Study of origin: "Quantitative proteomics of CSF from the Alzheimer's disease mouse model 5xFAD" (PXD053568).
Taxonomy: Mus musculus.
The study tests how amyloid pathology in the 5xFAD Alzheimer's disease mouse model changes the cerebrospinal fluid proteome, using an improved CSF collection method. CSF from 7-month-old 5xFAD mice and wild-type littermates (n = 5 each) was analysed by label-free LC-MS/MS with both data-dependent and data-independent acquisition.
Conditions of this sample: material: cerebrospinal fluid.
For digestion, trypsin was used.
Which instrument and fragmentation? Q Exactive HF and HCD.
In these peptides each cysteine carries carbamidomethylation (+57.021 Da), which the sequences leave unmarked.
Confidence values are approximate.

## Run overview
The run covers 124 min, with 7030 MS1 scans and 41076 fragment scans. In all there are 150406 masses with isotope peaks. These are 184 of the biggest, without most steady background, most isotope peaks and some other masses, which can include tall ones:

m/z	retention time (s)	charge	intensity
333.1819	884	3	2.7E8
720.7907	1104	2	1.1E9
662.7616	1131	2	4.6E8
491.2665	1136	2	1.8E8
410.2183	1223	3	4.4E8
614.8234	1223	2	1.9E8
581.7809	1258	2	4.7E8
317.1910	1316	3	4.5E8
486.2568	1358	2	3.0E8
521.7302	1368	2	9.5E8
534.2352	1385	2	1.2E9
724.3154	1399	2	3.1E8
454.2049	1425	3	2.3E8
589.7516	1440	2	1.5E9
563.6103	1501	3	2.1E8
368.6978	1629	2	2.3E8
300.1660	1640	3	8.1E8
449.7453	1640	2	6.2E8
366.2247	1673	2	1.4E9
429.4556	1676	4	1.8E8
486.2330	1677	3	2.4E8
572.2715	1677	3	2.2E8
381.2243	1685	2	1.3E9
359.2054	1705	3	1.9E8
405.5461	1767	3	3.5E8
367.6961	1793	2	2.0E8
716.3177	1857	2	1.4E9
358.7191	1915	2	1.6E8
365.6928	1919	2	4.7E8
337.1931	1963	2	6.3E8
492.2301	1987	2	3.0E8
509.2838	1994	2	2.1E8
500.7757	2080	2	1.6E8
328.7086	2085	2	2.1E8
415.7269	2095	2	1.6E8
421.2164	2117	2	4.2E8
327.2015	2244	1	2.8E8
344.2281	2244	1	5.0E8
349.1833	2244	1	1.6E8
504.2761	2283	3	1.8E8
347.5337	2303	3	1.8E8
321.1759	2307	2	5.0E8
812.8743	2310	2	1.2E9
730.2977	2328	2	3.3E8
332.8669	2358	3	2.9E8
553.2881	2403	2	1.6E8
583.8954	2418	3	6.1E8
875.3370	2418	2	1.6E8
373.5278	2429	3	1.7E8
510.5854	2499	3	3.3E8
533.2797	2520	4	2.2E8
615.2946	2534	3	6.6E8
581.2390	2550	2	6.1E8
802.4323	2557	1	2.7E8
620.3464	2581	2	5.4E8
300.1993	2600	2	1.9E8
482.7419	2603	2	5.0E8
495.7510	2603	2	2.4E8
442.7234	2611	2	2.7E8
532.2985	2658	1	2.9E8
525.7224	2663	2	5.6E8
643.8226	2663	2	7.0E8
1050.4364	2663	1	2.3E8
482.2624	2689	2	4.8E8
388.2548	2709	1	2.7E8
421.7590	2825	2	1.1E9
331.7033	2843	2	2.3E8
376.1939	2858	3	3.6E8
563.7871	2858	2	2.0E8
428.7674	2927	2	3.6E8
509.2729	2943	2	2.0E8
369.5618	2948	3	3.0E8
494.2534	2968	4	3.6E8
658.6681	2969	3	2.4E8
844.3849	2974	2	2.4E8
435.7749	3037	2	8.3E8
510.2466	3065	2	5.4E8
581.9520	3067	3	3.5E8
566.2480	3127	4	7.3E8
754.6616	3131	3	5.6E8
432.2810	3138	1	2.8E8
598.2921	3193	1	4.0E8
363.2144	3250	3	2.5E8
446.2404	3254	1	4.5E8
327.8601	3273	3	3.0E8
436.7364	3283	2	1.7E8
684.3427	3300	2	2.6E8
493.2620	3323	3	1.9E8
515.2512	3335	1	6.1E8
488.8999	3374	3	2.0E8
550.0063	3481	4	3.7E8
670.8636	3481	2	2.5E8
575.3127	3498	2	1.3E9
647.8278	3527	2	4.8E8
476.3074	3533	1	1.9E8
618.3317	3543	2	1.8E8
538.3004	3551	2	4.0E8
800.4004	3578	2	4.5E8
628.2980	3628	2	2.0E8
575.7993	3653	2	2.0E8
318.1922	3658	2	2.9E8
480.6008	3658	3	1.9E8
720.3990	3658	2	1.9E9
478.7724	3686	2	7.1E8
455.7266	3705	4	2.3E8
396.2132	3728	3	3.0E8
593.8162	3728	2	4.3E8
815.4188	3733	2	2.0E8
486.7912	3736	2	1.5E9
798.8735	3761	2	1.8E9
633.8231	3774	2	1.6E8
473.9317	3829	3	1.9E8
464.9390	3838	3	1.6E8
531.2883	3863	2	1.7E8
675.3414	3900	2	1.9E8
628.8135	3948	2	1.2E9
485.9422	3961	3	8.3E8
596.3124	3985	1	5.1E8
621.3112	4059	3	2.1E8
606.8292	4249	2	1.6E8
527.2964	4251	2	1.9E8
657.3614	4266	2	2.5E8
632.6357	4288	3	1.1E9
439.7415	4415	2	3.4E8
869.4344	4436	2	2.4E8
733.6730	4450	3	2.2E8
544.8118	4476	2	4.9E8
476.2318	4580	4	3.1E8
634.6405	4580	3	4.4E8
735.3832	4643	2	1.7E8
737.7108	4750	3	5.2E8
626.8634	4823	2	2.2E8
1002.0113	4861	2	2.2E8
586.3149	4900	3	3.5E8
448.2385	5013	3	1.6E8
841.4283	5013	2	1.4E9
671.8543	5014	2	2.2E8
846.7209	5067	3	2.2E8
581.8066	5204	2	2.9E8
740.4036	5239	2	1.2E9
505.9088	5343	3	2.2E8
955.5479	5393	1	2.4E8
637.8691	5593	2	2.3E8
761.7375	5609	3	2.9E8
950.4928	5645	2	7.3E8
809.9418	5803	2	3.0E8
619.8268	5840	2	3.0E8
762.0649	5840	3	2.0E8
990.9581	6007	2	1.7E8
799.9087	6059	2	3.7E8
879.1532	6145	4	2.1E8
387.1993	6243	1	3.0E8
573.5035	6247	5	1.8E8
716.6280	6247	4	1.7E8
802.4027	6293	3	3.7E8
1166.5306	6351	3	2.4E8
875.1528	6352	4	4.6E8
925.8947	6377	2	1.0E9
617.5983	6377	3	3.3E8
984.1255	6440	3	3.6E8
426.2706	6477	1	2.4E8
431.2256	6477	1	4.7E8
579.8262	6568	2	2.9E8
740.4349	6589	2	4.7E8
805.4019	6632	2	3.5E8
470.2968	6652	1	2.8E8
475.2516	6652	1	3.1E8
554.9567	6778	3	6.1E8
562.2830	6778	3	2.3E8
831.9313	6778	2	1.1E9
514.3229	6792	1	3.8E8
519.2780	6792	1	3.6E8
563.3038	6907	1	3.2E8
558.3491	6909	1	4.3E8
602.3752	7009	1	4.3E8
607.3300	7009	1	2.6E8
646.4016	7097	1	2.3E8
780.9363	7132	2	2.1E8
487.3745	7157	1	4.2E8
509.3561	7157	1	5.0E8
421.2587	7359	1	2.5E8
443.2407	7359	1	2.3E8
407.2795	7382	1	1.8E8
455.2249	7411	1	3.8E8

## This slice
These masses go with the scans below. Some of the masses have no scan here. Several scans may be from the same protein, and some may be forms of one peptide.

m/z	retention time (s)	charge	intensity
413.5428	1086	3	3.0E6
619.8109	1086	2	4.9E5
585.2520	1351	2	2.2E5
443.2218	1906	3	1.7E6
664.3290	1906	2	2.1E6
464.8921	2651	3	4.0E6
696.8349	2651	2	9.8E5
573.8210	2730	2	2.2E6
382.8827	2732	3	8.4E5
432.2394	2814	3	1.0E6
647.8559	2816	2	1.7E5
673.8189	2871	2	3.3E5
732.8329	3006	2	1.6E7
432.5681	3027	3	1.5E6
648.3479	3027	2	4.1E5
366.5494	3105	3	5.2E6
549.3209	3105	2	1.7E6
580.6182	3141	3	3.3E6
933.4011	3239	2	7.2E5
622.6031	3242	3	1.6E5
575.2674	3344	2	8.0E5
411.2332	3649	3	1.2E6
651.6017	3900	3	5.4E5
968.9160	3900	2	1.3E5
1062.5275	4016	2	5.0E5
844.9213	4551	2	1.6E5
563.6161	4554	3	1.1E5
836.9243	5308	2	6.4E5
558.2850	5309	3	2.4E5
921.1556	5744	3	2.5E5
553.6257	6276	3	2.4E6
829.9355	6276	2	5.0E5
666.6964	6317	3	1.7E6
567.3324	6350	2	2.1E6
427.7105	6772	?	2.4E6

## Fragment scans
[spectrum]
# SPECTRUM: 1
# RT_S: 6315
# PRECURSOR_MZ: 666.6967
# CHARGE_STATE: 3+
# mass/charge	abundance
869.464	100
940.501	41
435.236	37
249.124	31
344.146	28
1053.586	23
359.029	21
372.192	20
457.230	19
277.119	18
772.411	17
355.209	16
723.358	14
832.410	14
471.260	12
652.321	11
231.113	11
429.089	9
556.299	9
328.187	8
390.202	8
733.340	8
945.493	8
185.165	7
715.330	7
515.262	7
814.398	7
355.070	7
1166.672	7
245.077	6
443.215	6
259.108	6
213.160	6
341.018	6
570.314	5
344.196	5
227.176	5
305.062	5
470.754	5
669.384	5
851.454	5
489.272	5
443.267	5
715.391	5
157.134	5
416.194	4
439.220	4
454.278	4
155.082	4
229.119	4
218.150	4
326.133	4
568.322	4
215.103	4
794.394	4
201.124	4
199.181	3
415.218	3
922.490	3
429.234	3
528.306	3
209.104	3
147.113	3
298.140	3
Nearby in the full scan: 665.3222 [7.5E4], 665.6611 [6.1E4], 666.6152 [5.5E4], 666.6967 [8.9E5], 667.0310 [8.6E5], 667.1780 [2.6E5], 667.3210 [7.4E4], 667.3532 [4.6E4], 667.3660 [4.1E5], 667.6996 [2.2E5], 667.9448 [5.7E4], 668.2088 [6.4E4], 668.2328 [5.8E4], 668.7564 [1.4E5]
Peptide matches:
1. EFLVEDVIIAPGFNVHAK - 0.99
Peaks accounted for: {"y1": 147.113, "int(PG)": 155.082, "int(LV-CO)": 185.165, "int(II-CO)": 199.181, "y2-NH3": 201.124, "int(HA)": 209.104, "int(LV)": 213.160, "int(DV)": 215.103, "y2": 218.150, "int(II)": 227.176, "int(VE)": 229.119, "int(ED)": 245.077, "a2": 249.124, "b2-H2O": 259.108, "b2": 277.119, "int(VED-H2O)": 326.133, "int(DVI)": 328.187, "int(VED)": 344.146, "y3": 355.209, "b3-H2O": 372.192, "b3": 390.202, "int(PGFN)": 416.194, "y8++": 435.236, "int(VEDV)": 443.215, "y4": 454.278, "int(LVED)": 457.230, "y9++": 470.754, "b4-H2O": 471.260, "b4": 489.272, "int(PGFNV)": 515.262, "y5": 568.322, "int(PGFNVH)": 652.321, "b6-H2O": 715.330, "y6": 715.391, "b6": 733.340, "y7": 772.411, "b7-H2O": 814.398, "b7": 832.410, "y8": 869.464, "y9": 940.501, "b8": 945.493, "y10": 1053.586, "y11": 1166.672}

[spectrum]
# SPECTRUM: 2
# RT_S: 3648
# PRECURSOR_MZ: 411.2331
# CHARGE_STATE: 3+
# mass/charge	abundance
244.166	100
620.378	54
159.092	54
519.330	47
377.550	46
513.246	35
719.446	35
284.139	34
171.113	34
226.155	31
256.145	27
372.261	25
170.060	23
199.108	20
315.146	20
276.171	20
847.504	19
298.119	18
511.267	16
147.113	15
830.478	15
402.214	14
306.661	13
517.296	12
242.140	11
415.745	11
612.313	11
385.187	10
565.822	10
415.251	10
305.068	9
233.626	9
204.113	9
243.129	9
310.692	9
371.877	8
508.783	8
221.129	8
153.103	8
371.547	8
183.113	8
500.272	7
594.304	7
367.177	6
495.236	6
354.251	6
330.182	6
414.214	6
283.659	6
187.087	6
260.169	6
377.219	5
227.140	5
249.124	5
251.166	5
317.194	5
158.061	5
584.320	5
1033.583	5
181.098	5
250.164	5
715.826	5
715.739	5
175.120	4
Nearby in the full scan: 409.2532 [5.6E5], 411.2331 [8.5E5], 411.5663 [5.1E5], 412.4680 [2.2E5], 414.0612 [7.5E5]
Peptide matches:
1. TPWQVTFKPK - 0.99
Peaks accounted for: {"y1": 147.113, "immonium W": 159.092, "a2": 171.113, "b2-H2O": 181.098, "b2": 199.108, "int(TF-CO)": 221.129, "y2-H2O": 226.155, "y2-NH3": 227.140, "y2": 244.166, "int(TF)": 249.124, "int(PW-CO)": 256.145, "y4++": 260.169, "int(FK)": 276.171, "int(PW)": 284.139, "y5++": 310.692, "int(WQ)": 315.146, "y3-H2O": 354.251, "b3-H2O": 367.177, "y3": 372.261, "int(TFK)": 377.219, "y9+++": 377.550, "b3": 385.187, "int(WQV)": 414.214, "y7-H2O++": 415.251, "y7-NH3++": 415.745, "b4-H2O": 495.236, "y8-NH3++": 508.783, "int(PWQV)": 511.267, "b4": 513.246, "y8++": 517.296, "y4": 519.330, "y9++": 565.822, "a5": 584.320, "b5-H2O": 594.304, "b5": 612.313, "y5": 620.378, "y6": 719.446, "y7-NH3": 830.478, "y7": 847.504, "y8": 1033.583}

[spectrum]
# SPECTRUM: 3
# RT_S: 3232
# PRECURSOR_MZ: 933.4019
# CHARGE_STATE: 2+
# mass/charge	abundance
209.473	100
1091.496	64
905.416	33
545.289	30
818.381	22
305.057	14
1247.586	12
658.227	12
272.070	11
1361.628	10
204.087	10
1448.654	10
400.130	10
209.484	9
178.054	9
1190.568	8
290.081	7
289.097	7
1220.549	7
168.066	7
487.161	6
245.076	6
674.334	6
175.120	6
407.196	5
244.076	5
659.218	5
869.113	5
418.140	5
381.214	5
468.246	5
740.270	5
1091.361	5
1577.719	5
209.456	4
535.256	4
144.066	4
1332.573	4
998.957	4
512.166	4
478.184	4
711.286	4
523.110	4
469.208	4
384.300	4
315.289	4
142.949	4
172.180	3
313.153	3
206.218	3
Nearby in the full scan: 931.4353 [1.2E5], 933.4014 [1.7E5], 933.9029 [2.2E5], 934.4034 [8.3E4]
Peptide matches:
1. ECQSNGVWSGSEPICR - 0.99
Peaks accounted for: {"y1": 175.120, "b2-H2O": 272.070, "int(CQ)": 289.097, "b2": 290.081, "b3-H2O": 400.130, "b3": 418.140, "b4-H2O": 487.161, "y4": 545.289, "b6-H2O": 658.227, "y5": 674.334, "y7": 818.381, "y8": 905.416, "y9": 1091.496, "y10": 1190.568, "y11": 1247.586, "y12": 1361.628, "y13": 1448.654}

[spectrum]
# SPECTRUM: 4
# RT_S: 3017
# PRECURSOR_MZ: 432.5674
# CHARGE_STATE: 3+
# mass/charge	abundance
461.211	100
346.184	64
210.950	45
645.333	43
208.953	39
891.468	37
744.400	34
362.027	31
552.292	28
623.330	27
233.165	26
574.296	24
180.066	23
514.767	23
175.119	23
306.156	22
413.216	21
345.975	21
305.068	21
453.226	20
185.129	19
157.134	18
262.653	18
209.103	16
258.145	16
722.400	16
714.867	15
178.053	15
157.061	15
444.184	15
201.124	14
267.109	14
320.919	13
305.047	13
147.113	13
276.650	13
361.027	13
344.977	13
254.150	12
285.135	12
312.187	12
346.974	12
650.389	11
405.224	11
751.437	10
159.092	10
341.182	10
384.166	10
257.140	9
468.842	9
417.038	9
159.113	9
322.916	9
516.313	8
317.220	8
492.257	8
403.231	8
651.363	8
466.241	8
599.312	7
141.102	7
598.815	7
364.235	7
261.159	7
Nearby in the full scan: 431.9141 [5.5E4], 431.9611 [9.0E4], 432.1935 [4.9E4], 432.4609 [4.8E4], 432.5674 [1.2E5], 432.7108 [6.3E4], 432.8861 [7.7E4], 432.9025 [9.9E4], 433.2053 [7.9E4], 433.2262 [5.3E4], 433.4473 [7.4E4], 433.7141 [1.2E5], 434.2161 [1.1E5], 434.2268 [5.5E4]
Peptide matches:
1. VPAHFVALN[Deamidated]GNR - 0.98
Peaks accounted for: {"y1": 175.119, "b5++": 276.650, "int(PAH)": 306.156, "y3": 346.184, "b4": 405.224, "y4-NH3": 444.184, "int(PAHF)": 453.226, "y4": 461.211, "y9++": 514.767, "b5": 552.292, "y5": 574.296, "y11++": 598.815, "y11++ M+1": 599.312, "int(PAHFVA)": 623.330, "y6": 645.333, "b6": 651.363, "b7": 722.400, "y7": 744.400, "y8": 891.468}

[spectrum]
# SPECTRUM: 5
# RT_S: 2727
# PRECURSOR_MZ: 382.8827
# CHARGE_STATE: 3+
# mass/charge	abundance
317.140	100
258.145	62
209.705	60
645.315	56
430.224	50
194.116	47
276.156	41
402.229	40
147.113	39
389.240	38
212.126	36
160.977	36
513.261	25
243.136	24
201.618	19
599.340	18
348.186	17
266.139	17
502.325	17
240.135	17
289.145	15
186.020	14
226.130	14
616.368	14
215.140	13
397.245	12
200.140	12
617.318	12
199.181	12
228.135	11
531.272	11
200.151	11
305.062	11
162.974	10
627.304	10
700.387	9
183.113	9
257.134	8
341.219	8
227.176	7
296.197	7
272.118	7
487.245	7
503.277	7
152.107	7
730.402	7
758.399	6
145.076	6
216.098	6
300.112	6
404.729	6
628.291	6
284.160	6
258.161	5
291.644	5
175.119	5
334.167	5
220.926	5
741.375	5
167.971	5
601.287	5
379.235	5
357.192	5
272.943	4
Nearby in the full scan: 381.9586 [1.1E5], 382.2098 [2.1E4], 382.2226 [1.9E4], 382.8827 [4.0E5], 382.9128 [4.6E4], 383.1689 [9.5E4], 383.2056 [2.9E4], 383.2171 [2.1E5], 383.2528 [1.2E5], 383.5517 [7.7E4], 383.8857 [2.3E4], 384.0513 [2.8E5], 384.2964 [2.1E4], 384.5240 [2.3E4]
Peptide matches:
1. RCLTNLIEK - 0.99
Peaks accounted for: {"y1": 147.113, "int(LI-CO)": 199.181, "int(NL-CO)": 200.140, "int(LT)": 215.140, "int(TN)": 216.098, "int(LI)": 227.176, "int(NL)": 228.135, "int(IE)": 243.136, "b4-H2O++": 257.134, "y2-H2O": 258.145, "b4++": 266.139, "y2": 276.156, "a2": 289.145, "b2-NH3": 300.112, "b2": 317.140, "int(NLI)": 341.219, "y3": 389.240, "a3": 402.229, "b3": 430.224, "y4": 502.325, "a4": 503.277, "b4-H2O": 513.261, "b4": 531.272, "y5-NH3": 599.340, "y5": 616.368, "a5": 617.318, "b5-H2O": 627.304, "b5-NH3": 628.291, "b5": 645.315, "y6-NH3": 700.387, "a6": 730.402, "b6-NH3": 741.375, "b6": 758.399}

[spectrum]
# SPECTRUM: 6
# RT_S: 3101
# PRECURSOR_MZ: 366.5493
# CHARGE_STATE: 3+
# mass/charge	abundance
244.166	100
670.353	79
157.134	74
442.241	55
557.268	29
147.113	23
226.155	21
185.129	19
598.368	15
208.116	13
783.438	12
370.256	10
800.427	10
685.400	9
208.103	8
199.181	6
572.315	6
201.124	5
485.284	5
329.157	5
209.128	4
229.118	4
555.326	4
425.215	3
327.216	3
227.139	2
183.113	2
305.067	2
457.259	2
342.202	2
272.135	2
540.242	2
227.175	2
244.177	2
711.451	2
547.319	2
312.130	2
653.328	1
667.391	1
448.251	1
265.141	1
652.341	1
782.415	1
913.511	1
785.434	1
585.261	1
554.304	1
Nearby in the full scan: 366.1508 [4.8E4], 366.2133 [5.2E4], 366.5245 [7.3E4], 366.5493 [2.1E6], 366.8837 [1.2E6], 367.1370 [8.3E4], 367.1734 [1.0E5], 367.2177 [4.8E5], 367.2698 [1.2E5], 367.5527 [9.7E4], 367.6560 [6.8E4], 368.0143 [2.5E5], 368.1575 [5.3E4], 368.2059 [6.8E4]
Peptide matches:
1. ALLDIGRDPK - 0.99
Peaks accounted for: {"y1": 147.113, "a2": 157.134, "b2": 185.129, "int(LL-CO)": 199.181, "int(LD-CO)": 201.124, "y2-H2O": 226.155, "y2-NH3": 227.139, "int(LL)": 227.175, "int(LD)": 229.118, "y2": 244.166, "int(RD)": 272.135, "int(IGR)": 327.216, "int(GRD)": 329.157, "int(LLD)": 342.202, "int(DIGR)": 442.241, "y8-H2O++": 448.251, "y8++": 457.259, "y5-H2O": 554.304, "y5": 572.315, "y6-H2O": 667.391, "y6": 685.400, "y7-H2O": 782.415, "y7": 800.427, "y8": 913.511}

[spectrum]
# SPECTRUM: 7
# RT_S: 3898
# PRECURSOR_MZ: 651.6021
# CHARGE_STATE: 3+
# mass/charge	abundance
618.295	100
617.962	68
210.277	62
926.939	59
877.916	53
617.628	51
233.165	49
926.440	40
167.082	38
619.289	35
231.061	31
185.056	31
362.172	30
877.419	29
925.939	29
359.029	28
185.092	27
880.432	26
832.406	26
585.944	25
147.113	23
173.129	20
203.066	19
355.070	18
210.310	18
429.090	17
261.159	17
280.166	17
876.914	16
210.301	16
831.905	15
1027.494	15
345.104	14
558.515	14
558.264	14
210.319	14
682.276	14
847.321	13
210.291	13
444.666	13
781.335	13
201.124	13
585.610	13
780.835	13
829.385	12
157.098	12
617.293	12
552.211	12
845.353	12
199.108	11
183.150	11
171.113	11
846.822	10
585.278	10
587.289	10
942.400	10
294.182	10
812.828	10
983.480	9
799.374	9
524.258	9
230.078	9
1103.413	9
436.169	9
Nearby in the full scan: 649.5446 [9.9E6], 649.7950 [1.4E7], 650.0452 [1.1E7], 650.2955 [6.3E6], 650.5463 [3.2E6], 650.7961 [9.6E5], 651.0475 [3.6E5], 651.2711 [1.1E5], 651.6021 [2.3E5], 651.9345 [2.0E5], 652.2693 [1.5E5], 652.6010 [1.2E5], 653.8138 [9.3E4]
Peptide matches:
1. FLCTGGVDPYADPNTCK with a calcium ion in place of two protons (+37.947 Da) (unlocalised) - 0.30
Peaks accounted for: {"y1": 147.113, "a2": 233.165, "b2": 261.159, "y9++": 552.211, "y5": 619.289, "y15++": 846.822, "y15++ M+1": 847.321, "y9": 1103.413}

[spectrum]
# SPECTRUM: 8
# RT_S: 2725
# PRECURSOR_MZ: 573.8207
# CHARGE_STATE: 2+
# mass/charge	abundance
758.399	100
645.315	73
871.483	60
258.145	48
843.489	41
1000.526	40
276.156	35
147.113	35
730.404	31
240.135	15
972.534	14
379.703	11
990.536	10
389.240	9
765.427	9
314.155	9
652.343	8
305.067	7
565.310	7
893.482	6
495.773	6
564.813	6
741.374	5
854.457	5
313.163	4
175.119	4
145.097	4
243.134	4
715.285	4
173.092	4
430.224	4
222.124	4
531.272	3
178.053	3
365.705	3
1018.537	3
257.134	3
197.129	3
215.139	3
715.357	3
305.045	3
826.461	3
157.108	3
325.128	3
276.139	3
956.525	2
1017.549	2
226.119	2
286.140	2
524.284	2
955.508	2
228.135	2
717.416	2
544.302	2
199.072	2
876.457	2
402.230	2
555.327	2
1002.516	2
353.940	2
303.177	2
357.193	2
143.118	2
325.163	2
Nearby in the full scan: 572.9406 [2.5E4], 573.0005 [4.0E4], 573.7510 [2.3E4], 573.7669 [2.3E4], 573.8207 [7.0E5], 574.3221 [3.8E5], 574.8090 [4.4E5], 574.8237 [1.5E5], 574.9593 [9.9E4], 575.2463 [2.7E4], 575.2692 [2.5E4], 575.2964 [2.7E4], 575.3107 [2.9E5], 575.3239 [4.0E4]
Same neutral mass as scan 5, at another charge and at about the same time. The peaks in common include scan 5's b3, b4, b5, b6, y1, y2 and y3.
Peptide matches:
1. RCLTNLIEK - 0.99
Peaks accounted for: {"y1": 147.113, "int(LT-H2O)": 197.129, "int(LT)": 215.139, "int(NL)": 228.135, "int(IE)": 243.134, "b4-H2O++": 257.134, "y2-H2O": 258.145, "y2": 276.156, "b5-H2O++": 314.155, "b6++": 379.703, "y3": 389.240, "a3": 402.230, "b3": 430.224, "y8++": 495.773, "b4": 531.272, "prec-H2O++": 564.813, "prec-NH3++": 565.310, "b5": 645.315, "y6": 717.416, "a6": 730.404, "b6-NH3": 741.374, "b6": 758.399, "a7": 843.489, "b7-NH3": 854.457, "b7": 871.483, "a8": 972.534, "y8": 990.536, "b8": 1000.526}

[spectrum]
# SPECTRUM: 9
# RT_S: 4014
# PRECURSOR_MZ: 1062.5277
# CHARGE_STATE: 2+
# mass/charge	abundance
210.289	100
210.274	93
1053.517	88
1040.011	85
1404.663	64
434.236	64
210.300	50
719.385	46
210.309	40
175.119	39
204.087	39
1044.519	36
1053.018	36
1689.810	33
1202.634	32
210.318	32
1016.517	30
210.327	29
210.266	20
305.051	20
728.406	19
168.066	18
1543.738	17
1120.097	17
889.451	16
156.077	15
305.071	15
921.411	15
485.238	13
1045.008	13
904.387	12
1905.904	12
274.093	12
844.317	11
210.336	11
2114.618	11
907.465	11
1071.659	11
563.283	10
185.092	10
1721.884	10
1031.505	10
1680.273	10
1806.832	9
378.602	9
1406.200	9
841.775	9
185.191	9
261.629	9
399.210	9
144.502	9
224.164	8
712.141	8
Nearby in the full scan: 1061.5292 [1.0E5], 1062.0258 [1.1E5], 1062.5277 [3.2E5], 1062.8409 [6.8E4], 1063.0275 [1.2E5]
Peptide matches:
1. YGQTLRPICLPCTEGTTR with an M+1 precursor - 0.90
Peaks accounted for: {"y1": 175.119, "y4": 434.236, "b5": 563.283, "b6": 719.385, "y8-NH3": 904.387, "y8": 921.411, "prec-H2O++": 1053.018, "prec-NH3++": 1053.517, "b10": 1202.634, "y12": 1404.663, "b13-NH3": 1543.738, "b14": 1689.810}

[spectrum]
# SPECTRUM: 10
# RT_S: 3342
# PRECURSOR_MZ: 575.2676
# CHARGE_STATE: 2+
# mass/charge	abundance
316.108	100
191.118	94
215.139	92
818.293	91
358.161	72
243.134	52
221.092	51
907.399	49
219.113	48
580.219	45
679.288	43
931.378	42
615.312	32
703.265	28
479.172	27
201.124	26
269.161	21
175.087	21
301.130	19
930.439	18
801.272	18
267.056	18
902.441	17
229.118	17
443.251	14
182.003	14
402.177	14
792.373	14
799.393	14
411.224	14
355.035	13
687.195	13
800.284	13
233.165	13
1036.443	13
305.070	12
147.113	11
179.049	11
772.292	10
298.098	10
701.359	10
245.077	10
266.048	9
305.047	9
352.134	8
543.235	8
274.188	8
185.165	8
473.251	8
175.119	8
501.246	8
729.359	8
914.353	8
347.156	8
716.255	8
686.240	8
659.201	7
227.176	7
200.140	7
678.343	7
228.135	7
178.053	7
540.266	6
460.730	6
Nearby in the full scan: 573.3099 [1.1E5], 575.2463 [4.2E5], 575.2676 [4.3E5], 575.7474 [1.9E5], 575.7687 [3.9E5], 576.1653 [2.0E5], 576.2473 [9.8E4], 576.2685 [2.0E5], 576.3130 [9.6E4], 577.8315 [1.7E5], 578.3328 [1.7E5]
Peptide matches:
1. LEDIVTYHC - 0.99
Peaks accounted for: {"y1": 179.049, "a2": 215.139, "b2": 243.134, "y2-H2O": 298.098, "y2": 316.108, "b3": 358.161, "int(TYH)": 402.177, "y3": 479.172, "int(VTYH)": 501.246, "y4": 580.219, "y5": 679.288, "y6": 792.373, "y7": 907.399, "y8": 1036.443}

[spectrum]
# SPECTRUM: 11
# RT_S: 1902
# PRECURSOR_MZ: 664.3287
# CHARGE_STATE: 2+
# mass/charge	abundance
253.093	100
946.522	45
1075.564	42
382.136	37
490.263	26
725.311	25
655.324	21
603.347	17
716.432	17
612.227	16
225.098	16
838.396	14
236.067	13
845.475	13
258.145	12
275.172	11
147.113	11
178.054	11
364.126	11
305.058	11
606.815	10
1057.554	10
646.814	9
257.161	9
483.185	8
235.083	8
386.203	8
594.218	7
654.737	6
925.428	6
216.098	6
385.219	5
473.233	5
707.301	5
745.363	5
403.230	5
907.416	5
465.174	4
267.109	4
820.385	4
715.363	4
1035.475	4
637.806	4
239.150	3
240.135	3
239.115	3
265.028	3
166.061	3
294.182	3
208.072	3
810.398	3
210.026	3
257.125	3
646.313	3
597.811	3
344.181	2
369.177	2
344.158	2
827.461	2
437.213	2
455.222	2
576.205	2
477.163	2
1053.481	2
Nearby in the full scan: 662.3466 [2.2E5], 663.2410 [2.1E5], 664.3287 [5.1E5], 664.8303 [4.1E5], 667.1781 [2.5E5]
Peptide matches:
1. DHETELLSQQK - 0.99
Peaks accounted for: {"y1": 147.113, "int(SQ)": 216.098, "a2": 225.098, "b2-H2O": 235.083, "int(HE-CO)": 239.115, "b2": 253.093, "int(QQ)": 257.125, "y2-H2O": 257.161, "y2-NH3": 258.145, "int(HE)": 267.109, "y2": 275.172, "int(SQQ)": 344.158, "int(TEL)": 344.181, "b3-H2O": 364.126, "b3": 382.136, "y3-H2O": 385.219, "y3-NH3": 386.203, "y3": 403.230, "b4-H2O": 465.174, "y4-NH3": 473.233, "b4": 483.185, "y4": 490.263, "b5-H2O": 594.218, "y10-H2O++": 597.811, "y5": 603.347, "y10++": 606.815, "b5": 612.227, "prec-H2O++": 655.324, "b6-H2O": 707.301, "y6": 716.432, "b6": 725.311, "a7": 810.398, "b7-H2O": 820.385, "y7-H2O": 827.461, "b7": 838.396, "y7": 845.475, "b8-H2O": 907.416, "b8": 925.428, "y8": 946.522, "b9-H2O": 1035.475, "b9": 1053.481, "y9-H2O": 1057.554, "y9": 1075.564}

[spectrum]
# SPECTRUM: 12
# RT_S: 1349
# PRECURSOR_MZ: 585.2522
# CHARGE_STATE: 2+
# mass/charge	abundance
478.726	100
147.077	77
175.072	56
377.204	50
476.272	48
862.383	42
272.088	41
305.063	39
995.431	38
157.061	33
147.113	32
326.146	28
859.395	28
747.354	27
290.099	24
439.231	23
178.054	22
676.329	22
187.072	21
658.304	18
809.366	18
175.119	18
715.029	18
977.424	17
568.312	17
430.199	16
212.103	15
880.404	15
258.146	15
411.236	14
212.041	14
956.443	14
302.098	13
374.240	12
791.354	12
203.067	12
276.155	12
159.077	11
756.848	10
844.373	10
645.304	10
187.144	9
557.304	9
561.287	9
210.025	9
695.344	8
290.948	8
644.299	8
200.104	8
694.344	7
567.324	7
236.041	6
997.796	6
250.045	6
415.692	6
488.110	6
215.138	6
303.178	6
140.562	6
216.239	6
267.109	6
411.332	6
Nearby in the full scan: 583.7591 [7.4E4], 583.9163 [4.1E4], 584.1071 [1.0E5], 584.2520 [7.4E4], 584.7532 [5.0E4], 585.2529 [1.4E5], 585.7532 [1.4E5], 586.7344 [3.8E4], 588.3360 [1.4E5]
Peptide matches:
1. SSDADW[Dioxidation]VTEK - 0.90
Peaks accounted for: {"a2": 147.077, "y1": 147.113, "b2-H2O": 157.061, "int(DA-CO)": 159.077, "b2": 175.072, "int(DA)": 187.072, "int(SD)": 203.067, "y2-H2O": 258.146, "b3-H2O": 272.088, "y2": 276.155, "b3": 290.099, "int(DAD)": 302.098, "y3": 377.204, "y4": 476.272, "y5-H2O": 676.329, "y5": 694.344, "y6-H2O": 791.354, "y6": 809.366, "y7": 880.404, "y8-H2O": 977.424, "y8": 995.431}

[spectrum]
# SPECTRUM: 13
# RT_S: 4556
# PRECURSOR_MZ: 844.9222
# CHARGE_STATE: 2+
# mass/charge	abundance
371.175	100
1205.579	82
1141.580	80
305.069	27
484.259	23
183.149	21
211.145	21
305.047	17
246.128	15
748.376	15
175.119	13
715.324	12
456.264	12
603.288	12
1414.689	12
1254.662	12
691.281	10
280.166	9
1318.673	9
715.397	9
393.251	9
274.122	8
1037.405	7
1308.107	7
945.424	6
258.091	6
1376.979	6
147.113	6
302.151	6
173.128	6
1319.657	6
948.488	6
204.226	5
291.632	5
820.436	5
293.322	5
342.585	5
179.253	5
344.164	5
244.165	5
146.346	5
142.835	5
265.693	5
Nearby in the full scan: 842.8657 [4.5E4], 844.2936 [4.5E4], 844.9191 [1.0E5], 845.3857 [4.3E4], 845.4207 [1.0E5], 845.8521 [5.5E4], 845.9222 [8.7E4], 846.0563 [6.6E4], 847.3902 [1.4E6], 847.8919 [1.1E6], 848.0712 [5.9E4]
Peptide matches:
1. PICLPCTVGANM[Oxidation]ALR - 0.85
Peaks accounted for: {"y1": 175.119, "a2": 183.149, "b2": 211.145, "int(IC-CO)": 246.128, "int(PC)": 258.091, "int(IC)": 274.122, "b3": 371.175, "a4": 456.264, "b4": 484.259, "y11++": 603.288, "y7": 748.376, "y9": 948.488, "y11-CH4SO": 1141.580, "y11": 1205.579, "y12-CH4SO": 1254.662, "y12": 1318.673, "y13-CH4SO": 1414.689}

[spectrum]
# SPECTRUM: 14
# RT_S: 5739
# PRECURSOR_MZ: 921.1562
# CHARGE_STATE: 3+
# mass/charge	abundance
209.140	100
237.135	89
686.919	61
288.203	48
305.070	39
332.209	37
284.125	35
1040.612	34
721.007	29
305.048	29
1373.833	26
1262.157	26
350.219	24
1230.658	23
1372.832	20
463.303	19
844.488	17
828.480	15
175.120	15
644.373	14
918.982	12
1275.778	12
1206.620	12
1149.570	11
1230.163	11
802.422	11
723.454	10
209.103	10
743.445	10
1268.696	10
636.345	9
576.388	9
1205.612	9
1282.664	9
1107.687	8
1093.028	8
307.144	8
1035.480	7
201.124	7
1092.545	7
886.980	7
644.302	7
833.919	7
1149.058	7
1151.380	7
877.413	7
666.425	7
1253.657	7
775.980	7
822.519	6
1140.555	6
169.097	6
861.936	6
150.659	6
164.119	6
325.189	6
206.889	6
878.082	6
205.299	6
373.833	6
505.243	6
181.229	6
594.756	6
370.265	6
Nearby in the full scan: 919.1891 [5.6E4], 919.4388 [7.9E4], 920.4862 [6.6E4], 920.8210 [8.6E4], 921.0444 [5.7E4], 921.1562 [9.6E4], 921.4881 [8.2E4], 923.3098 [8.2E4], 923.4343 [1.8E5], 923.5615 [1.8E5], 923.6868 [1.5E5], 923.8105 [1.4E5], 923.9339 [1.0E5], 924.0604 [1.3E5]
Peptide matches:
1. HVIIIMTDGLHNM[Oxidation]GGNPVTVIQDIR with an M+2 precursor - 0.99
Peaks accounted for: {"y1": 175.120, "int(VT)": 201.124, "a2": 209.140, "b2": 237.135, "y2": 288.203, "b3-H2O": 332.209, "b3": 350.219, "b4": 463.303, "b5": 576.388, "y5": 644.373, "y6": 743.445, "y15++": 833.919, "y7": 844.488, "y17-CH4SO++": 886.980, "y17++": 918.982, "y9": 1040.612, "y21-NH3++": 1140.555, "y22++": 1205.612, "y23-CH4SO++": 1230.163, "b11": 1230.658, "y23++": 1262.157, "y12": 1268.696}

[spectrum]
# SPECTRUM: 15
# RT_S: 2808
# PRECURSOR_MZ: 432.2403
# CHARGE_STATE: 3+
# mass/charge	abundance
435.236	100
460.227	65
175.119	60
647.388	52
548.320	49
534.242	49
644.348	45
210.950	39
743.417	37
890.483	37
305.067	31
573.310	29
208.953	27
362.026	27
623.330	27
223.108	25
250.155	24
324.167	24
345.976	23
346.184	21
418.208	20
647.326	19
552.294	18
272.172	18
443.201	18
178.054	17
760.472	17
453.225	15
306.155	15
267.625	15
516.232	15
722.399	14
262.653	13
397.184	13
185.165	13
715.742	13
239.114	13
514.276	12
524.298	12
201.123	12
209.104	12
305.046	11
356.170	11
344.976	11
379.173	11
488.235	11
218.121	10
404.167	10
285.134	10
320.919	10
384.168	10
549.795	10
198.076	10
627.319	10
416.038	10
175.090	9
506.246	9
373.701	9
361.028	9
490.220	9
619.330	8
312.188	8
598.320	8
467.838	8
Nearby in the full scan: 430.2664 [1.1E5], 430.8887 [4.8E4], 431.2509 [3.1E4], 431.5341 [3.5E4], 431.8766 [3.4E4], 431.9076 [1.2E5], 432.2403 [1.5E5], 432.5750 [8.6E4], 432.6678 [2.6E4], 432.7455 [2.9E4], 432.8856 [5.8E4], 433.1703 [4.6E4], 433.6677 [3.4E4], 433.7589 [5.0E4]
Against scan 4, this peptide measures about 0.98 Da lighter. The peaks in common include scan 4's b5, b7, y1 and y3. Moved by the same mass: scan 4's y4 to 460.227, y5 to 573.310, y6 to 644.348, y7 to 743.417, y8 to 890.483.
Peptide matches:
1. VPAHFVALNGNR - 0.99
Peaks accounted for: {"y1": 175.119, "b3-H2O": 250.155, "int(PAH)": 306.155, "y3": 346.184, "int(AHF)": 356.170, "y4-NH3": 443.201, "int(PAHF)": 453.225, "y4": 460.227, "y9++": 514.276, "a5": 524.298, "y10++": 549.795, "b5": 552.294, "y5": 573.310, "y11++": 598.320, "int(PAHFVA)": 623.330, "y6-NH3": 627.319, "y6": 644.348, "b7": 722.399, "y7": 743.417, "y8": 890.483}

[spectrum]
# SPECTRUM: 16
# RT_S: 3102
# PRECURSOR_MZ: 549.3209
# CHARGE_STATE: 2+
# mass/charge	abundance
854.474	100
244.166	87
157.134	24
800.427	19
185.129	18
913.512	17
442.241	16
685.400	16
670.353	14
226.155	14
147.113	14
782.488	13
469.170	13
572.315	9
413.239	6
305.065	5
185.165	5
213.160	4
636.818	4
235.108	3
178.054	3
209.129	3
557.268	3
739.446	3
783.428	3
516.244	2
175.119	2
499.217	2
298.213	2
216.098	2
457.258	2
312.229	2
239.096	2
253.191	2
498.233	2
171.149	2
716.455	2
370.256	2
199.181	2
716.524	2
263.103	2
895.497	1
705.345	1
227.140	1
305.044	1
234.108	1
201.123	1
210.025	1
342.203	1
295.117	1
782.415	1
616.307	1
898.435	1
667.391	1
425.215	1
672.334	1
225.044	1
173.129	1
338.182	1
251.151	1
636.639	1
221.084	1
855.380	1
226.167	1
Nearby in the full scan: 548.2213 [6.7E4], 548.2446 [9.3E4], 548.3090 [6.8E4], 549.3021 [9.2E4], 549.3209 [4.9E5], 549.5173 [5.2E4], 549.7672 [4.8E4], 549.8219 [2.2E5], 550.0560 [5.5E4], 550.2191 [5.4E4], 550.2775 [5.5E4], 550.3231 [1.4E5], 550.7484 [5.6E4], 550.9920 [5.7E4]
Same neutral mass as scan 6, in a different charge state and at about the same time. Shared peaks include that scan's b2, y1, y2, y5, y6, y7, y8 and y8++.
Peptide matches:
1. ALLDIGRDPK - 0.99
Peaks accounted for: {"y1": 147.113, "a2": 157.134, "b2": 185.129, "y2-H2O": 226.155, "y2-NH3": 227.140, "y2": 244.166, "b3": 298.213, "int(LLD)": 342.203, "b4": 413.239, "int(DIGR)": 442.241, "y8++": 457.258, "y5": 572.315, "y6-H2O": 667.391, "y6": 685.400, "b7": 739.446, "y7-H2O": 782.415, "y7": 800.427, "b8": 854.474, "y8-H2O": 895.497, "y8": 913.512}

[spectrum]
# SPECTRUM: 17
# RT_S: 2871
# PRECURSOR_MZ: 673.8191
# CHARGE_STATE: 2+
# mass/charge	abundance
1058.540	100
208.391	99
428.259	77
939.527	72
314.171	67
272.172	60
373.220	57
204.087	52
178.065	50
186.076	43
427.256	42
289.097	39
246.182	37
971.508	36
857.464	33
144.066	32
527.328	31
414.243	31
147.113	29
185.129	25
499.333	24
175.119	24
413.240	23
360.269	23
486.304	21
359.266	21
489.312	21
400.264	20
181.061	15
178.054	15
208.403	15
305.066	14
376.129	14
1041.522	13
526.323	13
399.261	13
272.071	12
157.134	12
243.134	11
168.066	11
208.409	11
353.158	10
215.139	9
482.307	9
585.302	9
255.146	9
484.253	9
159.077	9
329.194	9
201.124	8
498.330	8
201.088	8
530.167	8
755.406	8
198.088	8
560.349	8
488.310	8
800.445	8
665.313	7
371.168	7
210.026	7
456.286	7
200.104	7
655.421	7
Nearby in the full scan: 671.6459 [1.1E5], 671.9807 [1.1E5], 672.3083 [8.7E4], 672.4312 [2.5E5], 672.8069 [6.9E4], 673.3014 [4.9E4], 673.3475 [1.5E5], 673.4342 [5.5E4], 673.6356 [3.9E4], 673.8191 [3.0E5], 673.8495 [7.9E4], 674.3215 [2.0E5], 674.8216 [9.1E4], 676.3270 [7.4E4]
Peptide matches:
1. CQSNGQWLTPR - 0.99
Peaks accounted for: {"y1": 175.119, "y2-NH3": 255.146, "b2-NH3": 272.071, "y2": 272.172, "b2": 289.097, "y3": 373.220, "b3": 376.129, "y4": 486.304, "b5-NH3": 530.167, "y6": 800.445, "y7": 857.464, "y8": 971.508, "y9-NH3": 1041.522, "y9": 1058.540}

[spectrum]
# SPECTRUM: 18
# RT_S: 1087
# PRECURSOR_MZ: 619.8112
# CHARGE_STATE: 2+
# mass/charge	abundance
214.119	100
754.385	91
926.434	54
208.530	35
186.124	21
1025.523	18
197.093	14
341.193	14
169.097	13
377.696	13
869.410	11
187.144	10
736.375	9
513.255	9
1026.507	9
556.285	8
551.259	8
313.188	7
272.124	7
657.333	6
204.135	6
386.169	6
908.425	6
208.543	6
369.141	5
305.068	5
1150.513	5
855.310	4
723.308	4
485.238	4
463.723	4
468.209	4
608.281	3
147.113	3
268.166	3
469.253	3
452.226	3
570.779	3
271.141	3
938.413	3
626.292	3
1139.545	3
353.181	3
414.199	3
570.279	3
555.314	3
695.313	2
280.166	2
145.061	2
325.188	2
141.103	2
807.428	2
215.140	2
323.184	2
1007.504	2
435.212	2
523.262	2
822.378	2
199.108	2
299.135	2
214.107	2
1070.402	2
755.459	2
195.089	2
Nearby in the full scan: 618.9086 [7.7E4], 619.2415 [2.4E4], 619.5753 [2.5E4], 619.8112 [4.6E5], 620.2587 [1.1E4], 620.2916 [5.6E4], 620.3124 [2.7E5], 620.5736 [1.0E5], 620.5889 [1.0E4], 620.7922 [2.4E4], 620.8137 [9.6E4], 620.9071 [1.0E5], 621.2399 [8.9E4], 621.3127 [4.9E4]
Peptide matches:
1. VNVGDPTSQHGK - 0.99
Peaks accounted for: {"y1": 147.113, "a2": 186.124, "int(HG)": 195.089, "b2-NH3": 197.093, "int(PT)": 199.108, "y2": 204.135, "b2": 214.119, "int(NVG)": 271.141, "int(VGD)": 272.124, "b3": 313.188, "y3-H2O": 323.184, "y3": 341.193, "b4-NH3": 353.181, "y7++": 377.696, "int(NVGD)": 386.169, "int(PTSQ)": 414.199, "y8++": 435.212, "y4-NH3": 452.226, "y9++": 463.723, "b5-NH3": 468.209, "y4": 469.253, "b5": 485.238, "y10++": 513.255, "int(PTSQH)": 551.259, "y5": 556.285, "y11++": 570.279, "y11++ M+1": 570.779, "int(PTSQHG)": 608.281, "y6": 657.333, "y7-H2O": 736.375, "y7": 754.385, "y8": 869.410, "y9-H2O": 908.425, "y9": 926.434, "y11": 1139.545}

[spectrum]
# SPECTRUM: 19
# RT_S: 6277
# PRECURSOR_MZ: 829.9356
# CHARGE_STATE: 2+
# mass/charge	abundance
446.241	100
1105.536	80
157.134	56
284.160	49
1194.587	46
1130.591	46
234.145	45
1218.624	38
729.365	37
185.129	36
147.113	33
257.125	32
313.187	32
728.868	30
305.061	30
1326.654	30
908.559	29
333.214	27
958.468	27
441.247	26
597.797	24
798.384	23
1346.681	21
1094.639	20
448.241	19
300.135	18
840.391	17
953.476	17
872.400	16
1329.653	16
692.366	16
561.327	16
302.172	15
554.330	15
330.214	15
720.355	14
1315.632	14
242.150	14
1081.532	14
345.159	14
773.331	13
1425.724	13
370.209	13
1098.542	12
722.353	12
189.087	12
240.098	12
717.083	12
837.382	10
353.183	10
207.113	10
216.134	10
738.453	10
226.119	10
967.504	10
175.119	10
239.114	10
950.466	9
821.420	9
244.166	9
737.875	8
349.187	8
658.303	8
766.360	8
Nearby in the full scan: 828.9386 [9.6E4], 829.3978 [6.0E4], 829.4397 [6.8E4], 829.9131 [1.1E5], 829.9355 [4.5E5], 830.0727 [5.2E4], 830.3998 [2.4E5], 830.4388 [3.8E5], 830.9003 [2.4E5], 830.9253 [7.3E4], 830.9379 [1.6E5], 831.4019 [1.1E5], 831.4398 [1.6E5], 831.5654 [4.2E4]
Peptide matches:
1. ALQQIFEHMLDVSK - 0.99
Peaks accounted for: {"y1": 147.113, "a2": 157.134, "b2": 185.129, "y2-H2O": 216.134, "y2": 234.145, "int(LQ)": 242.150, "int(QQ)": 257.125, "b3": 313.187, "y3": 333.214, "int(LQQ)": 370.209, "b4": 441.247, "y4": 448.241, "b5": 554.330, "y5": 561.327, "y6": 692.366, "y12-H2O++": 728.868, "y12-NH3++": 729.365, "y12++": 737.875, "prec-NH3++": 821.420, "b8-NH3": 950.466, "y8": 958.468, "b8": 967.504, "b9": 1098.542, "y9": 1105.536, "y10": 1218.624, "b11": 1326.654, "y11-NH3": 1329.653, "y11": 1346.681, "b12": 1425.724}

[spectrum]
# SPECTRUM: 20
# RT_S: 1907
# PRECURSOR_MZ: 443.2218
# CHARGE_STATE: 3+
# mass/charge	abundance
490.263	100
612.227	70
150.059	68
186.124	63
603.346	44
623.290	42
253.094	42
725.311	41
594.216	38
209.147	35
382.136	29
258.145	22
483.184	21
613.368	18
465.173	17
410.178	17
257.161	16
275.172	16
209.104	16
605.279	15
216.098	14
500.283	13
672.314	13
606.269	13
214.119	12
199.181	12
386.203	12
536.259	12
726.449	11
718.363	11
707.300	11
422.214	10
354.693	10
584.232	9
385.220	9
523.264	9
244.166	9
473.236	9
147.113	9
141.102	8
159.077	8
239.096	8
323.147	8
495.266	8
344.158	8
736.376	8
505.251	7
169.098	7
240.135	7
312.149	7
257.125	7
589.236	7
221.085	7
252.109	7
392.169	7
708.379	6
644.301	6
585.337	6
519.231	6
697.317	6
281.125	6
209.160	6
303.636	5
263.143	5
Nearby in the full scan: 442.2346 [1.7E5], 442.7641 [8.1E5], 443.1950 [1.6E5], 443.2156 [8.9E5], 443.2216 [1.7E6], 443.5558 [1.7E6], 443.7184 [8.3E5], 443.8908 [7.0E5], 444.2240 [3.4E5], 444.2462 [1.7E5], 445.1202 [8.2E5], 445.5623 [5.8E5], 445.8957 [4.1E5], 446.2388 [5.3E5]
Same neutral mass as scan 11, at another charge and at about the same time. The peaks in common include that scan's b3, b4, b5, b6, y1, y2, y4 and y5.
Peptide matches:
1. DHETELLSQQK - 0.99
Peaks accounted for: {"y1": 147.113, "int(SQ)": 216.098, "b2": 253.094, "int(QQ)": 257.125, "y2-H2O": 257.161, "y2-NH3": 258.145, "y2": 275.172, "int(SQQ)": 344.158, "b3": 382.136, "y3-H2O": 385.220, "y3-NH3": 386.203, "b4-H2O": 465.173, "y4-NH3": 473.236, "b4": 483.184, "y4": 490.263, "a5": 584.232, "y5-H2O": 585.337, "b5-H2O": 594.216, "y5": 603.346, "b5": 612.227, "a6": 697.317, "b6-H2O": 707.300, "b6": 725.311}

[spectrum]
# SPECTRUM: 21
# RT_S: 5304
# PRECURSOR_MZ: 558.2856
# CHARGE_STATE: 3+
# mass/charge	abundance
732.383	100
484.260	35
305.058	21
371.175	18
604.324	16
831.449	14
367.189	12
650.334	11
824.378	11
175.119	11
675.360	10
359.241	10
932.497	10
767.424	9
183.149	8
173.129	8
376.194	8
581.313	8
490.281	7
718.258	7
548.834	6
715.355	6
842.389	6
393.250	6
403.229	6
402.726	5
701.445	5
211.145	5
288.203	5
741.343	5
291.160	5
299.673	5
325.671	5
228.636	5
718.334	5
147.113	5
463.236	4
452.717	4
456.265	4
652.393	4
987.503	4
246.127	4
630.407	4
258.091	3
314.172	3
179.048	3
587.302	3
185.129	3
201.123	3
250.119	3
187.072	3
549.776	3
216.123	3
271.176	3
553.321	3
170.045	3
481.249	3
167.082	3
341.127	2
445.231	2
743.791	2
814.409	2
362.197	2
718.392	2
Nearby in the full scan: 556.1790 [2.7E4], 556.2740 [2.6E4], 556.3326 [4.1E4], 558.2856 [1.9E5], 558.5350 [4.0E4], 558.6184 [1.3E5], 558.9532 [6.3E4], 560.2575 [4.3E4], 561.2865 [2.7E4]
Compared with scan 13, the neutral mass is about 15.99 Da lighter. Recurring here: scan 13's b2, b3, b4 and y1. Moved by the same mass: scan 13's y7 to 732.383, y9 to 932.497.
Peptide matches:
1. PICLPCTVGANMALR - 0.99
Peaks accounted for: {"int(TV-CO)": 173.129, "y1": 175.119, "a2": 183.149, "int(AL)": 185.129, "int(TV)": 201.123, "b2": 211.145, "int(PC)": 258.091, "y2-NH3": 271.176, "y2": 288.203, "y3": 359.241, "b3": 371.175, "a4": 456.265, "b4": 484.260, "y4": 490.281, "a5": 553.321, "b5": 581.313, "y5-NH3": 587.302, "y5": 604.324, "y6": 675.360, "y7-NH3": 715.355, "y7": 732.383, "b6": 741.343, "b7-H2O": 824.378, "y8": 831.449, "b7": 842.389, "y9": 932.497}

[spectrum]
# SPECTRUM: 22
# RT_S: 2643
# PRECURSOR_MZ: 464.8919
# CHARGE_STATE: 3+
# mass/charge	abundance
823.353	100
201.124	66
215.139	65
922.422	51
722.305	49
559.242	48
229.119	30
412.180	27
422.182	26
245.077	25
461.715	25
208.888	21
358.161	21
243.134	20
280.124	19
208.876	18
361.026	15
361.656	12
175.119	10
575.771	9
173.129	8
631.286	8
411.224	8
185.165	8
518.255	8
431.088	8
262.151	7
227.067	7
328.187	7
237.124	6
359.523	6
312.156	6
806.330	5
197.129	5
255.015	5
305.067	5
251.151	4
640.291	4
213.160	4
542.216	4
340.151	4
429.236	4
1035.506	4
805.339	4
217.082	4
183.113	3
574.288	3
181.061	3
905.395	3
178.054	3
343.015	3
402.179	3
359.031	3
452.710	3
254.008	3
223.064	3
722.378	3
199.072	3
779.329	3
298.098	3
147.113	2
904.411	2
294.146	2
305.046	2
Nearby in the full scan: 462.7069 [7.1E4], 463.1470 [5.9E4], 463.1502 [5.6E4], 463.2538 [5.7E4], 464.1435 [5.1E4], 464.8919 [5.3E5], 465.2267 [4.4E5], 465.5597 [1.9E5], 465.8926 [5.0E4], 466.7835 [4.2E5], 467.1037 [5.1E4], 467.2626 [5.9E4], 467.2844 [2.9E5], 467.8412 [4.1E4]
Against scan 10, this peptide measures about 243.13 Da heavier. The peaks in common include scan 10's b2 and b3. Shifted by that mass: that scan's y1 to 422.182 (y3 here), y2 to 559.242 (y4 here), y3 to 722.305 (y5 here), y4 to 823.353 (y6 here), y5 to 922.422 (y7 here).
Peptide matches:
1. LEDIVTYHCSR - 0.99
Peaks accounted for: {"int(VT-CO)": 173.129, "y1": 175.119, "int(VT-H2O)": 183.113, "int(IV-CO)": 185.165, "int(VT)": 201.124, "int(IV)": 213.160, "a2": 215.139, "int(ED-CO)": 217.082, "int(ED-H2O)": 227.067, "int(DI)": 229.119, "b2": 243.134, "int(ED)": 245.077, "y2": 262.151, "y4++": 280.124, "int(HC)": 298.098, "int(DIV)": 328.187, "b3-H2O": 340.151, "b3": 358.161, "y5++": 361.656, "int(TYH)": 402.179, "y6++": 412.180, "y3": 422.182, "int(DIVT)": 429.236, "y7-H2O++": 452.710, "y7++": 461.715, "y8++": 518.255, "y4-NH3": 542.216, "y4": 559.242, "y9++": 575.771, "y10-H2O++": 631.286, "y10++": 640.291, "y5": 722.305, "y6-H2O": 805.339, "y6-NH3": 806.330, "y6": 823.353, "y7-H2O": 904.411, "y7-NH3": 905.395, "y7": 922.422, "y8": 1035.506}

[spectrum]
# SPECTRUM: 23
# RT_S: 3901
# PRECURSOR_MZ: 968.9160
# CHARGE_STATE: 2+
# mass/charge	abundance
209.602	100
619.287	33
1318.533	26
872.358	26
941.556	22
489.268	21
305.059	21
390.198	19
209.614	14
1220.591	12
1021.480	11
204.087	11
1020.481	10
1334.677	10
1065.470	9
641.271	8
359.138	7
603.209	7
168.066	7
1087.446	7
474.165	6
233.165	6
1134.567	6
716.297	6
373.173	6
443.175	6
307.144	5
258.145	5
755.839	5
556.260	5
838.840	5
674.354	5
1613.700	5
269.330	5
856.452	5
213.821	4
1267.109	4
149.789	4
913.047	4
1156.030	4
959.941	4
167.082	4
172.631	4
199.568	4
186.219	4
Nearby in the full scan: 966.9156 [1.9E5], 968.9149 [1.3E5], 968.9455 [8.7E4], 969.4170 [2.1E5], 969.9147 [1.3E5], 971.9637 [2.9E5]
Peptide matches:
1. FLCTGGVDPYADPNTCK plus a sodium ion in place of a proton (+21.982 Da), site not determined - 0.40
Peaks accounted for: {"a2": 233.165, "y2": 307.144, "y5": 619.287, "y6-H2O": 716.297, "y15++": 838.840, "b8": 872.358, "y9": 1065.470, "b12": 1318.533}

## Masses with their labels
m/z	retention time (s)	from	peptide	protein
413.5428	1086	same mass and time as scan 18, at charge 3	VNVGDPTSQHGK	Complement C2 (B8JJN0)
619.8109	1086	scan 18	VNVGDPTSQHGK	Complement C2 (B8JJN0)
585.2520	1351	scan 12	SSDADW[Dioxidation]VTEK	Complement C2 (B8JJN0)
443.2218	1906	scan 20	DHETELLSQQK	Complement C2 (B8JJN0)
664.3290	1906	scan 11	DHETELLSQQK	Complement C2 (B8JJN0)
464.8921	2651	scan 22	LEDIVTYHCSR	Complement C2 (B8JJN0)
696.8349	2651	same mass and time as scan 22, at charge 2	LEDIVTYHCSR	Complement C2 (B8JJN0)
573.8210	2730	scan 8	RCLTNLIEK	Complement C2 (B8JJN0)
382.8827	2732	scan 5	RCLTNLIEK	Complement C2 (B8JJN0)
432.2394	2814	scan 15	VPAHFVALNGNR	Complement C2 (B8JJN0)
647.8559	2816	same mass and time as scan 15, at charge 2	VPAHFVALNGNR	Complement C2 (B8JJN0)
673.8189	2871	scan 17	CQSNGQWLTPR	Complement C2 (B8JJN0)
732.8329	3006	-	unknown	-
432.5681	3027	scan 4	VPAHFVALN[Deamidated]GNR	Complement C2 (B8JJN0)
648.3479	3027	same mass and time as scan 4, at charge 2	VPAHFVALN[Deamidated]GNR	Complement C2 (B8JJN0)
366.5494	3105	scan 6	ALLDIGRDPK	Complement C2 (B8JJN0)
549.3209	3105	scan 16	ALLDIGRDPK	Complement C2 (B8JJN0)
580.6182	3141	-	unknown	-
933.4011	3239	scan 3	ECQSNGVWSGSEPICR	Complement C2 (B8JJN0)
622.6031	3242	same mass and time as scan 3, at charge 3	ECQSNGVWSGSEPICR	Complement C2 (B8JJN0)
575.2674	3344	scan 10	LEDIVTYHC	Complement C2 (B8JJN0)
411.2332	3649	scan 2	TPWQVTFKPK	Complement C2 (B8JJN0)
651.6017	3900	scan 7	FLCTGGVDPYADPNTCK + a calcium ion in place of two protons (+37.947 Da) (site open) (only a guess)	Complement C2 (B8JJN0), if the peptide is right
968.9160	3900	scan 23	FLCTGGVDPYADPNTCK plus a sodium ion in place of a proton (+21.982 Da), site not determined (only a guess)	Complement C2 (B8JJN0), if the peptide is right
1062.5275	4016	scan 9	YGQTLRPICLPCTEGTTR with an M+1 precursor	Complement C2 (B8JJN0)
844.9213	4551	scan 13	PICLPCTVGANM[Oxidation]ALR	Complement C2 (B8JJN0)
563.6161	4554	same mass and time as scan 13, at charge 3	PICLPCTVGANM[Oxidation]ALR	Complement C2 (B8JJN0)
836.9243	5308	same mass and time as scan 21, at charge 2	PICLPCTVGANMALR	Complement C2 (B8JJN0)
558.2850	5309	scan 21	PICLPCTVGANMALR	Complement C2 (B8JJN0)
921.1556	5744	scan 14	HVIIIMTDGLHNM[Oxidation]GGNPVTVIQDIR with an M+2 precursor	Complement C2 (B8JJN0)
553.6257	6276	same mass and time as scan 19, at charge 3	ALQQIFEHMLDVSK	Complement C2 (B8JJN0)
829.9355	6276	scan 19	ALQQIFEHMLDVSK	Complement C2 (B8JJN0)
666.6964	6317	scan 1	EFLVEDVIIAPGFNVHAK	Complement C2 (B8JJN0)
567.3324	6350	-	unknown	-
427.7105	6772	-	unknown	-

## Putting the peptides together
- Scans 1, 2, 3, 4, 5, 6, 8, 9, 10, 11, 12, 13, 14, 15, 16, 17, 18, 19, 20, 21 and 22: 16 peptides of Complement C2 (Gm20547, B8JJN0). These scans cover residues 62-72, 134-149, 298-311, 332-341, 376-405, 435-449, 458-480, 695-705, 803-811, 841-850, 894-928 and 1100-1117 of its 1276 residues. Scans 7 and 23 may belong here too.